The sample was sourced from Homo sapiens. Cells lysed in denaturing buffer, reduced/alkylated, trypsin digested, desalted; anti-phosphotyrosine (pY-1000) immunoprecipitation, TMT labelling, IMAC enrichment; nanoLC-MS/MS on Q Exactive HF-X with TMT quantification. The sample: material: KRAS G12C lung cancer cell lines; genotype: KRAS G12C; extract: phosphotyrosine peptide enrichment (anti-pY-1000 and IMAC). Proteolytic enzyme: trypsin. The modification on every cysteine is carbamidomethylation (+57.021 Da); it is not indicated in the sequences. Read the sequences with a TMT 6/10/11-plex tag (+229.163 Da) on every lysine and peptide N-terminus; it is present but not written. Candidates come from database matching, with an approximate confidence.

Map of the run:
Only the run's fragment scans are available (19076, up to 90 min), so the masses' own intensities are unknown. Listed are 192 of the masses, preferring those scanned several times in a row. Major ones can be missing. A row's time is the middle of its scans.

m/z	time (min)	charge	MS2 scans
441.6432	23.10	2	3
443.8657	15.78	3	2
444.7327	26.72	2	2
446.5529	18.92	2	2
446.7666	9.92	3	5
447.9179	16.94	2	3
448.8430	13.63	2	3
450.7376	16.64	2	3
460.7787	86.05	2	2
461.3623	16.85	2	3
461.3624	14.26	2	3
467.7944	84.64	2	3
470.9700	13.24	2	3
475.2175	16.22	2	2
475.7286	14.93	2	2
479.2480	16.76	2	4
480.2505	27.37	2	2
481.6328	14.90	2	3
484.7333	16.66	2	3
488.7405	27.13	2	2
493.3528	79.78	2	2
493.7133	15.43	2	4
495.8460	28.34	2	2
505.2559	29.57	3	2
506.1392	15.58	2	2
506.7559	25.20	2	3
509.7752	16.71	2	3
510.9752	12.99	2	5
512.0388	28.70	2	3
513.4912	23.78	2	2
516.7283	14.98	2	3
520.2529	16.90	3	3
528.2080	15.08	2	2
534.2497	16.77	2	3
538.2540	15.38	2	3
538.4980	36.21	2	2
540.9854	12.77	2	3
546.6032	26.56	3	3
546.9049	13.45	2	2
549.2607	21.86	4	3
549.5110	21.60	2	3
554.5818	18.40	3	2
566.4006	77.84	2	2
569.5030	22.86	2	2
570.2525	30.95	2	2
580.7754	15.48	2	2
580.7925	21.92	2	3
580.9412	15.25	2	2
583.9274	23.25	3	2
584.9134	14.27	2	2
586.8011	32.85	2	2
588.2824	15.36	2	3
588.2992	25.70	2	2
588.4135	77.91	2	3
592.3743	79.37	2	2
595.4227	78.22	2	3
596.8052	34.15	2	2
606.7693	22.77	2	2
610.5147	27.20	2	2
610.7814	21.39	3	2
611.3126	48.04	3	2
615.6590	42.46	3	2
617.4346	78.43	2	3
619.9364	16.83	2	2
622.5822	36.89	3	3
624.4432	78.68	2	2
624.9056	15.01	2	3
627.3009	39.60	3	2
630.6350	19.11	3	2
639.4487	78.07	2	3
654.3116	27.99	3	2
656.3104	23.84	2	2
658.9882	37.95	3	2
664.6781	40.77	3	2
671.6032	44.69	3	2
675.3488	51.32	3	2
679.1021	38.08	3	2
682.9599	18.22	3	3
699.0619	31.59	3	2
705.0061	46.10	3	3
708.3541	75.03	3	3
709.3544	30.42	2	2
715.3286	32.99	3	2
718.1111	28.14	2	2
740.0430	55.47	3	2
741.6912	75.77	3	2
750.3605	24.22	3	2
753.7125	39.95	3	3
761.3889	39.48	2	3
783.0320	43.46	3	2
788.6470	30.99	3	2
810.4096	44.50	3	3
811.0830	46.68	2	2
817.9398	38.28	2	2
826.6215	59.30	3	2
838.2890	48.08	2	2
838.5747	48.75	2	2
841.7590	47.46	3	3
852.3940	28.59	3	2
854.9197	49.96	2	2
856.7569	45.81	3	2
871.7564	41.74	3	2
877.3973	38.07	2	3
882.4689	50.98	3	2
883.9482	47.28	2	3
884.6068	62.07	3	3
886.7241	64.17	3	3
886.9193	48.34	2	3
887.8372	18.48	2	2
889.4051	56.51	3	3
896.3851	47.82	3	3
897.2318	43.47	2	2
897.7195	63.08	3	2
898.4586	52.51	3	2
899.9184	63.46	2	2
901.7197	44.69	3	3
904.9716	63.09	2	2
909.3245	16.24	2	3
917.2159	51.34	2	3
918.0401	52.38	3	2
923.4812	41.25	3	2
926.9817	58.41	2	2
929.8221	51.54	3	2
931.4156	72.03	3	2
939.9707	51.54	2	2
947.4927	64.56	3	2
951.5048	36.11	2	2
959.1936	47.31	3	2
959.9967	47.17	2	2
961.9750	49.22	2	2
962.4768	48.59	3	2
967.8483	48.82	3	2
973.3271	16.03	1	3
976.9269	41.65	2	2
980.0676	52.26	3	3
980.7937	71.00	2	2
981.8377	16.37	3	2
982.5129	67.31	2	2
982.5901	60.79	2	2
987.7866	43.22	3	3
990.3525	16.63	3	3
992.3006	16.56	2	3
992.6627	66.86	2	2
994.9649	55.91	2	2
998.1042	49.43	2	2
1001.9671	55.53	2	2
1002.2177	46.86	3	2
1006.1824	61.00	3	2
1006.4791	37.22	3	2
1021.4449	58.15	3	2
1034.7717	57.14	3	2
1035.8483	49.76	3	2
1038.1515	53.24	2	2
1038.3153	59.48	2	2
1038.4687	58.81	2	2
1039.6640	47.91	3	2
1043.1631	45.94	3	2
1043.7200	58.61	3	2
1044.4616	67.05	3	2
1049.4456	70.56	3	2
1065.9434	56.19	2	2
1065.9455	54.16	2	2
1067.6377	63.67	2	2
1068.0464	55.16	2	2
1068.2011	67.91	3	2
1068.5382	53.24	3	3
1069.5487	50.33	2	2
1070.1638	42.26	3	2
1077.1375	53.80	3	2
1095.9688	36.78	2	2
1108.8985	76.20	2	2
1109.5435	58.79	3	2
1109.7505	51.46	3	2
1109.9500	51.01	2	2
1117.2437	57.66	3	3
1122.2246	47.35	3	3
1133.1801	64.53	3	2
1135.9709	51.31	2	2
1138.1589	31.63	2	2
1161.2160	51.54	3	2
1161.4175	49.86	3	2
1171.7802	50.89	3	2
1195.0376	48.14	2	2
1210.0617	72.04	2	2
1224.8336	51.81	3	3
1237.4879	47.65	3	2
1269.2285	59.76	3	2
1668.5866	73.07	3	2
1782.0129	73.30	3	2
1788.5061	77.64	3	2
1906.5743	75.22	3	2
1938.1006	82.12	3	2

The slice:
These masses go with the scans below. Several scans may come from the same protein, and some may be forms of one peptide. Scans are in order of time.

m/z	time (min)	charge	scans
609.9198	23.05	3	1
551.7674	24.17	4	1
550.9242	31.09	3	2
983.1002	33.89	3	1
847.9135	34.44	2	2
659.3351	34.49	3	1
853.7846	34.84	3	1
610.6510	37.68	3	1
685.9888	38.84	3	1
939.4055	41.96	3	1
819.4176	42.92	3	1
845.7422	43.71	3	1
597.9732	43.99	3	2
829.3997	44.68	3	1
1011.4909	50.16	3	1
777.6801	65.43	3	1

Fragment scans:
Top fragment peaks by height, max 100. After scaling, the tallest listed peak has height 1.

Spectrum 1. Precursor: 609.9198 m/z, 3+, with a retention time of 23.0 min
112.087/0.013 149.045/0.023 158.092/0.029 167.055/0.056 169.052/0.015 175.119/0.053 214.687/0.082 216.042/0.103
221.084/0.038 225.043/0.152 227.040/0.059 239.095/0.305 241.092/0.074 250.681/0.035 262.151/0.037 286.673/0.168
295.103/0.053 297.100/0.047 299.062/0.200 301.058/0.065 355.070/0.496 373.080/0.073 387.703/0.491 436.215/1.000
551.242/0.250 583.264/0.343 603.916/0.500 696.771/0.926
Match: ARDSDY[Phospho]EMDSSSR - confident
Fragment ions:
* 436.215 = y4+
* 696.771 = b9++
* 603.916 = prec-H2O+++
* 355.070 = internal-Y[Phospho]E-H2O
* 387.703 = b5++
* 551.242 = y5+
* 286.673 = b3++
* 216.042 = immonium Y(ph)
* 373.080 = internal-Y[Phospho]E
* 175.119 = y1+
* 262.151 = y2+
* 158.092 = y1-NH3+
* 112.087 = immonium R-NH3

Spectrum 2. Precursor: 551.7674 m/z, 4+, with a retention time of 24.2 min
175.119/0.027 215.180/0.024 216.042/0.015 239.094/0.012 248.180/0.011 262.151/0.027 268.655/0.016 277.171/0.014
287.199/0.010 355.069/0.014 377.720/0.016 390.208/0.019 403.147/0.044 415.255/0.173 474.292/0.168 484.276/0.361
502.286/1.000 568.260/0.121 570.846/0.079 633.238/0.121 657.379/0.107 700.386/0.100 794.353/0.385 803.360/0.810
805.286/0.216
Match: GQSPPSKDGSGDY[Phospho]QSR - confident
Fragment ions:
* 502.286 = b3+
* 803.360 = y12++
* 794.353 = y12-H2O++
* 484.276 = b3-H2O+
* 805.286 = y6+
* 415.255 = b2+
* 474.292 = a3+
* 568.260 = y13+++
* 633.238 = y4+
* 657.379 = internal-PSKD
* 700.386 = b10++
* 570.846 = b7++
* 403.147 = y6++
* 175.119 = y1+
* 262.151 = y2+
* 390.208 = y3+
* 216.042 = immonium Y(ph)

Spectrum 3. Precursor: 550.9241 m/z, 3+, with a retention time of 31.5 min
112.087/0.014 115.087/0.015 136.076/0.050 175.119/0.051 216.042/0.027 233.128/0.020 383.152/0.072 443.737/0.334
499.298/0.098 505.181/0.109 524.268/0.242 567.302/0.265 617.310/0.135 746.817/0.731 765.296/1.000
Match: SYSYRPYSY[Phospho]R - probable
Fragment ions:
* 765.296 = y5+
* 443.737 = b5++
* 567.302 = b3+
* 617.310 = b8++
* 505.181 = y3+
* 383.152 = y5++
* 175.119 = y1+
* 136.076 = immonium Y
* 216.042 = immonium Y(ph)
* 112.087 = immonium R-NH3

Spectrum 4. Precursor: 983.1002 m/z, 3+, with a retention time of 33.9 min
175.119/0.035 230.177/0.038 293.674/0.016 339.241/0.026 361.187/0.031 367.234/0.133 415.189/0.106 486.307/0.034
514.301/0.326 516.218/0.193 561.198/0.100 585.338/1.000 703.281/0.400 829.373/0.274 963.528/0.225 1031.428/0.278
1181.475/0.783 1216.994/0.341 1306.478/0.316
Match: HFAPPTTPCSTDVCDSDY[Phospho]APSRR isolated at M+1 - probable
Fragment ions:
* 585.338 = b3+
* 1181.475 = y20++
* 703.281 = y11++
* 1216.994 = y21++
* 514.301 = b2+
* 1306.478 = y10+
* 1031.428 = y8+
* 829.373 = y6+
* 963.528 = b7-H2O+
* 516.218 = y8++
* 415.189 = y6++
* 561.198 = internal-PCSTD
* 175.119 = y1+
* 486.307 = a2+
* 293.674 = y5++

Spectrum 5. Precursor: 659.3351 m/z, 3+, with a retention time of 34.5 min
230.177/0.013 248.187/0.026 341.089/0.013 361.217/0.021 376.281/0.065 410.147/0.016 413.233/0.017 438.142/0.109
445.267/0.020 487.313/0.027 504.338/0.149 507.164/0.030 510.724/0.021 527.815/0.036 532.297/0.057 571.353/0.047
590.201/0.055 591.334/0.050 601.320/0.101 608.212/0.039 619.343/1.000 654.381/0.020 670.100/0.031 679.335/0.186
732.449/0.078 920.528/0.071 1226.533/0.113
Match: SQSSPPY[Phospho]STIDQK - probable; alternatively SQSS[Phospho]PPYSTIDQK - unlikely
Fragment ions (first sequence):
* 679.335 = y9++
* 504.338 = y2+
* 1226.533 = b9-H2O+
* 601.320 = b4-H2O+
* 732.449 = y4+
* 920.528 = y6+
* 376.281 = y1+
* 532.297 = b3+
* 487.313 = y2-NH3+
* 445.267 = b2+

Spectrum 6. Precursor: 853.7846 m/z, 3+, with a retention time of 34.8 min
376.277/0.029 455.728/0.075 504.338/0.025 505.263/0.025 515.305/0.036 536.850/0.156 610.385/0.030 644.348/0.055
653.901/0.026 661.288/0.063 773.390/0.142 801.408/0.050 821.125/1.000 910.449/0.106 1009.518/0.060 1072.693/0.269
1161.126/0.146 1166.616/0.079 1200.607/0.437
Match: VGEEEHVY[Phospho]SFPNKQK isolated at M+1 - probable; alternatively VGEEEHVYS[Phospho]FPNKQK isolated at M+1 - unlikely
Fragment ions (first sequence):
* 1072.693 = y5+
* 536.850 = y5++
* 773.390 = b5+
* 910.449 = b6+
* 455.728 = b6++
* 661.288 = b9-H2O++
* 1009.518 = b7+
* 644.348 = b4+
* 515.305 = b3+
* 610.385 = y6++
* 376.277 = y1+
* 653.901 = y7++
* 505.263 = b7++
* 504.338 = y2+

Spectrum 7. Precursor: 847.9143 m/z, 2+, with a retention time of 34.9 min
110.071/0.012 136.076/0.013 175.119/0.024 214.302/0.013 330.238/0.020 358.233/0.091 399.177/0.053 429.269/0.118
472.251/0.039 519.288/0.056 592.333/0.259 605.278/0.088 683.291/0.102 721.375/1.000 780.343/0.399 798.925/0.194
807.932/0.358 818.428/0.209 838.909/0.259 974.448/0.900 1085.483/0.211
Match: QAYEPPPPPAY[Phospho]R - confident
Fragment ions:
* 721.375 = b4+
* 974.448 = y8+
* 780.343 = y6+
* 592.333 = b3+
* 838.909 = prec-H2O++
* 1085.483 = y9-H2O+
* 818.428 = b5+
* 798.925 = prec-H3PO4++
* 429.269 = b2+
* 683.291 = y5+
* 358.233 = b1+
* 175.119 = y1+
* 330.238 = a1+
* 136.076 = immonium Y

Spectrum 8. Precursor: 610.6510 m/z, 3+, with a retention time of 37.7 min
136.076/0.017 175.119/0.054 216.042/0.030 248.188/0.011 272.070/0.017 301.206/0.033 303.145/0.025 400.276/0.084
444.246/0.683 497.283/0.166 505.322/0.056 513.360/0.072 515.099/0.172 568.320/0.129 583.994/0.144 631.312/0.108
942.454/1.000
Match: AVLY[Phospho]ADYRAPGPAR isolated at M+1 - confident
Fragment ions:
* 942.454 = b6+
* 444.246 = y8++
* 497.283 = y5+
* 568.320 = y6+
* 631.312 = b8++
* 400.276 = b2+
* 513.360 = b3+
* 175.119 = y1+
* 301.206 = b1+
* 216.042 = immonium Y(ph)
* 136.076 = immonium Y

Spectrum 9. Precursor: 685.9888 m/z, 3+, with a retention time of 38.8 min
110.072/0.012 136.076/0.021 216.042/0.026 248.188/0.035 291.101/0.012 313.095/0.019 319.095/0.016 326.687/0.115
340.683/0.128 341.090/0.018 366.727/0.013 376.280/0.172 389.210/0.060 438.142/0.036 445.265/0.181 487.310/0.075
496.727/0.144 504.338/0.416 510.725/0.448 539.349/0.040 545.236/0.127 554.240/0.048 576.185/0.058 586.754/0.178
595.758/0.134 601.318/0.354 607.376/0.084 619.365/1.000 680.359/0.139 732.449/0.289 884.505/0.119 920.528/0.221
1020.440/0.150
Against scan 5, the neutral mass is about 79.96 Da heavier. Recurring here: scan 5's b2+, y1+, y2+, y4+ and y6+.
Match: SQSS[Phospho]PPY[Phospho]STIDQK - likely; alternatively SQS[Phospho]SPPY[Phospho]STIDQK - unlikely
Fragment ions (first sequence):
* 619.365 = y3+
* 504.338 = y2+
* 601.318 = b4-H3PO4+
* 732.449 = y4+
* 920.528 = y6+
* 445.265 = b2+
* 376.280 = y1+
* 487.310 = y2-NH3+
* 438.142 = internal-PPY[Phospho]
* 216.042 = immonium Y(ph)
* 136.076 = immonium Y
* 313.095 = internal-PY[Phospho]-CO
* 341.090 = internal-PY[Phospho]
* 366.727 = y4++

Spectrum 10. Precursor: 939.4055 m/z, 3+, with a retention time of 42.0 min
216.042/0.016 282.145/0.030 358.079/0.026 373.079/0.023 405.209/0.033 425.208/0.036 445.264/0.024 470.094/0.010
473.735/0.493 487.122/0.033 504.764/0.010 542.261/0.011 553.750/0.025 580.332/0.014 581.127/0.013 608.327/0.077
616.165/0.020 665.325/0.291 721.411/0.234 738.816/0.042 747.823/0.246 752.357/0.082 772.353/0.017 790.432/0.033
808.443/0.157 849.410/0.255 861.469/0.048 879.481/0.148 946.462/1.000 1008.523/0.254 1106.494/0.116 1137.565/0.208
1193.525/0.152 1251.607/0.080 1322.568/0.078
Match: SQYLSAEENY[Phospho]ESCPPSPYTER - confident
Fragment ions:
* 946.462 = y8+
* 473.735 = y8++
* 665.325 = y5+
* 849.410 = y7+
* 1008.523 = b7+
* 721.411 = b4+
* 1137.565 = b8+
* 808.443 = b5+
* 1193.525 = y10+
* 879.481 = b6+
* 1106.494 = y9+
* 752.357 = y6+
* 1251.607 = b9+
* 1322.568 = y11+
* 608.327 = b3+
* 861.469 = b6-H2O+
* 425.208 = y7++
* 487.122 = internal-ENY[Phospho]
* 790.432 = b5-H2O+
* 405.209 = y3+
* 282.145 = internal-PPS
* 358.079 = internal-NY[Phospho]
* 553.750 = y9++
* 445.264 = b2+
* 373.079 = internal-Y[Phospho]E
* 616.165 = internal-EENY[Phospho]
* 216.042 = immonium Y(ph)
* 580.332 = a3+
* 542.261 = internal-PPSPY

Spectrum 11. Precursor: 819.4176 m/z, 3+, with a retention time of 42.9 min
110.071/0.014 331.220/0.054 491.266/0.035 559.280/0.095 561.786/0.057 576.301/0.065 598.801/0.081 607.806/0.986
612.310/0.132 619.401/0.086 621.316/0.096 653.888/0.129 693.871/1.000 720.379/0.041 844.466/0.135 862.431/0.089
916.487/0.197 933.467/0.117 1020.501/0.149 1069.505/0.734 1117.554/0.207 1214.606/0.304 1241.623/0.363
Match: TPYEAYDPIGKY[Phospho]ATATR isolated at M+1 - possible
Fragment ions:
* 693.871 = y10++
* 1069.505 = b7+
* 331.220 = b1+
* 720.379 = b4+

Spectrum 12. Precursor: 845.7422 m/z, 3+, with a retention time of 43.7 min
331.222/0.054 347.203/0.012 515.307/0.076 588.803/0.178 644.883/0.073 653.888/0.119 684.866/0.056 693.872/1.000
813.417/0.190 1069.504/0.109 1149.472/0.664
Match: TPY[Phospho]EAYDPIGKY[Phospho]ATATR - unlikely; alternatively TPY[Phospho]EAYDPIGKYAT[Phospho]ATR - unlikely; alternatively TPYEAY[Phospho]DPIGKY[Phospho]ATATR - unlikely; alternatively TPYEAY[Phospho]DPIGKYAT[Phospho]ATR - unlikely
Fragment ions (first sequence):
* 693.872 = y10++
* 1149.472 = b7+
* 588.803 = y8++
* 684.866 = y10-H2O++
* 331.222 = b1+
* 347.203 = y3+

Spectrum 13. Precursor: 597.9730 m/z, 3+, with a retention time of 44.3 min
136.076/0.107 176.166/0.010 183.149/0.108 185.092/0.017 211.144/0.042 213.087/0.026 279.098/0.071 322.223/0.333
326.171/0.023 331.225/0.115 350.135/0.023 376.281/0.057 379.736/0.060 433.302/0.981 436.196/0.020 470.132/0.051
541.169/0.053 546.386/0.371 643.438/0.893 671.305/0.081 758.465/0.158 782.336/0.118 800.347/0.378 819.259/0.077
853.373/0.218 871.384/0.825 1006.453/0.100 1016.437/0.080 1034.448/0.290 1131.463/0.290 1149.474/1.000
Match: TPY[Phospho]EAYDPIGK - confident
Fragment ions:
* 1149.474 = b7+
* 433.302 = y2+
* 643.438 = y4+
* 871.384 = b5+
* 800.347 = b4+
* 546.386 = y3+
* 322.223 = y4++
* 1034.448 = b6+
* 1131.463 = b7-H2O+
* 853.373 = b5-H2O+
* 758.465 = y5+
* 782.336 = b4-H2O+
* 183.149 = internal-PI-CO
* 136.076 = immonium Y
* 1006.453 = a6+
* 671.305 = b3+
* 1016.437 = b6-H2O+
* 819.259 = internal-PY[Phospho]EAYD
* 279.098 = internal-YD
* 379.736 = y5++
* 376.281 = y1+
* 541.169 = internal-PY[Phospho]EA
* 470.132 = internal-PY[Phospho]E
* 211.144 = internal-PI
* 213.087 = internal-DP
* 350.135 = internal-AYD
* 326.171 = internal-DPI
* 185.092 = internal-DP-CO

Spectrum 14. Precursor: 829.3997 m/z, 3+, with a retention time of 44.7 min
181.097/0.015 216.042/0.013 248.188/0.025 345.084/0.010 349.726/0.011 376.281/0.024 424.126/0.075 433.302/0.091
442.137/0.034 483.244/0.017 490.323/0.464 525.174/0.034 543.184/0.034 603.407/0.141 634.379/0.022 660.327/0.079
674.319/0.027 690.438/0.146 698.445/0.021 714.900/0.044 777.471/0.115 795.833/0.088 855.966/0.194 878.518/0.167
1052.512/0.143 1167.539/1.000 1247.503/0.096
Match: YLQDDTSDPTY[Phospho]TSSLGGK - possible; alternatively YLQDDTSDPT[Phospho]YTSSLGGK - possible
Fragment ions (first sequence):
* 1167.539 = b8+
* 490.323 = y3+
* 878.518 = y7+
* 690.438 = y5+
* 1052.512 = b7+
* 603.407 = y4+
* 777.471 = y6+
* 433.302 = y2+
* 660.327 = y10++
* 424.126 = internal-PTY[Phospho]-H2O
* 543.184 = internal-PTY[Phospho]T
* 442.137 = internal-PTY[Phospho]
* 376.281 = y1+
* 634.379 = b3+
* 216.042 = immonium Y(ph)
* 345.084 = internal-TY[Phospho]

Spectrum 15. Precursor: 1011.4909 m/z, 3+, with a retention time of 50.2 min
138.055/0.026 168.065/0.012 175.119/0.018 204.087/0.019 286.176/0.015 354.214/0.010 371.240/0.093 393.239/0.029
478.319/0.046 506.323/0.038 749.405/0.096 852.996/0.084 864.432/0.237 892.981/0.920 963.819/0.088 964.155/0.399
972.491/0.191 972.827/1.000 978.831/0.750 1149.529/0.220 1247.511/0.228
Match: YLQDDT[Phospho]SDPTY[Phospho]TSSLGGKIPVR isolated at M+1 - possible; alternatively YLQDDTS[Phospho]DPTY[Phospho]TSSLGGKIPVR isolated at M+1 - unlikely
Fragment ions (first sequence):
* 892.981 = y14++
* 864.432 = b5+
* 1247.511 = b8+
* 1149.529 = b8-H3PO4+
* 749.405 = b4+
* 371.240 = y3+
* 478.319 = y7++
* 506.323 = b2+
* 393.239 = b1+
* 175.119 = y1+
* 354.214 = y3-NH3+

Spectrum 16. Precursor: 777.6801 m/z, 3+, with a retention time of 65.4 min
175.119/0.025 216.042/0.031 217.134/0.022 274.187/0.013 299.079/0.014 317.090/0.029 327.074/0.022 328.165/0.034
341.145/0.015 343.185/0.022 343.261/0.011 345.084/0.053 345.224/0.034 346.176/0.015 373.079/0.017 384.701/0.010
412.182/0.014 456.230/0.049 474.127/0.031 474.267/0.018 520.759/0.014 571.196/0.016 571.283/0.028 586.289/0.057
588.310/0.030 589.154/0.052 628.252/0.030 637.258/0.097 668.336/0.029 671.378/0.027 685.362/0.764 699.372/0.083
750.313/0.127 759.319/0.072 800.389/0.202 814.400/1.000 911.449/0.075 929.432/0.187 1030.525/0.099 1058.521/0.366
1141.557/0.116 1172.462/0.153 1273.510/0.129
Match: IY[Phospho]IDPFTY[Phospho]EDPNEAVR - confident
Fragment ions:
* 814.400 = b4+
* 685.362 = y6+
* 1058.521 = b6+
* 800.389 = y7+
* 929.432 = y8+
* 1172.462 = y9+
* 1273.510 = y10+
* 750.313 = y12-H2O++
* 1141.557 = b7-H2O+
* 1030.525 = a6+
* 637.258 = y10++
* 699.372 = b3+
* 911.449 = b5+
* 759.319 = y12++
* 586.289 = b2+
* 345.084 = internal-TY[Phospho]
* 589.154 = internal-TY[Phospho]ED
* 345.224 = y3+
* 328.165 = internal-PFT-H2O
* 474.127 = internal-TY[Phospho]E
* 216.042 = immonium Y(ph)
* 628.252 = y10-H2O++
* 588.310 = y5+
* 317.090 = internal-TY[Phospho]-CO
* 668.336 = y6-NH3+
* 571.283 = y5-NH3+
* 671.378 = a3+
* 175.119 = y1+
* 343.185 = y6++
* 327.074 = internal-TY[Phospho]-H2O
* 474.267 = y4+
* 373.079 = internal-Y[Phospho]E
* 346.176 = internal-PFT
* 341.145 = internal-PNE
* 412.182 = internal-PNEA
* 274.187 = y2+

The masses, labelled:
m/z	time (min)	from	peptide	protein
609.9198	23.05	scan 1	ARDSDY[Phospho]EMDSSSR	SH2B3
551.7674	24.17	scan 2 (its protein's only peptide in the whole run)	GQSPPSKDGSGDY[Phospho]QSR	MINK1 (rests on one peptide)
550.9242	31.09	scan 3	SYSYRPYSY[Phospho]R	LRP6
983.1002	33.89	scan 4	HFAPPTTPCSTDVCDSDY[Phospho]APSRR isolated at M+1	LRP6
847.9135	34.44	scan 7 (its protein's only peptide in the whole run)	QAYEPPPPPAY[Phospho]R	TRIP6 (rests on one peptide)
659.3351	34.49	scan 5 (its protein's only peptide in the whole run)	SQSSPPY[Phospho]STIDQK (site uncertain)	NRK (rests on one peptide)
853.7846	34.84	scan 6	VGEEEHVY[Phospho]SFPNKQK isolated at M+1 (site uncertain)	PXN
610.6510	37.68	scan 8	AVLY[Phospho]ADYRAPGPAR isolated at M+1	KIRREL1
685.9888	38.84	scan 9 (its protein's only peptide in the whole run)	SQSS[Phospho]PPY[Phospho]STIDQK (site uncertain)	NRK (rests on one peptide)
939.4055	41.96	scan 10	SQYLSAEENY[Phospho]ESCPPSPYTER	LRP6
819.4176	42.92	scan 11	TPYEAYDPIGKY[Phospho]ATATR isolated at M+1 (uncertain)	KIRREL1, if the peptide is right
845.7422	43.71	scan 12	TPY[Phospho]EAYDPIGKY[Phospho]ATATR (only a guess)	KIRREL1, if the peptide is right
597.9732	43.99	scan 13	TPY[Phospho]EAYDPIGK	KIRREL1
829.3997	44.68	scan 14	YLQDDTSDPTY[Phospho]TSSLGGK (site uncertain)	EPHB1
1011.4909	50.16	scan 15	YLQDDT[Phospho]SDPTY[Phospho]TSSLGGKIPVR isolated at M+1 (only a guess)	EPHB1, if the peptide is right
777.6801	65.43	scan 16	IY[Phospho]IDPFTY[Phospho]EDPNEAVR	EPHB1 (or a close relative)

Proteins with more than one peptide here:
- Scans 3, 4 and 10: 3 peptides of Low-density lipoprotein receptor-related protein 6 (LRP6, O75581). These scans cover residues 1514-1546 and 1575-1595 of its 1613 residues.
- Scans 8 and 13: 2 peptides of Kin of IRRE-like protein 1 (KIRREL1, Q96J84). These scans cover residues 619-632 and 719-729 of its 757 residues. Scans 11 and 12 may belong here too.
- Scans 14 and 16: 2 peptides of Ephrin type-B receptor 1 (EPHB1, P54762). These scans cover residues 593-608 and 768-785 of its 984 residues. 1 of the peptides could also come from a close relative. Scan 15 may belong here too.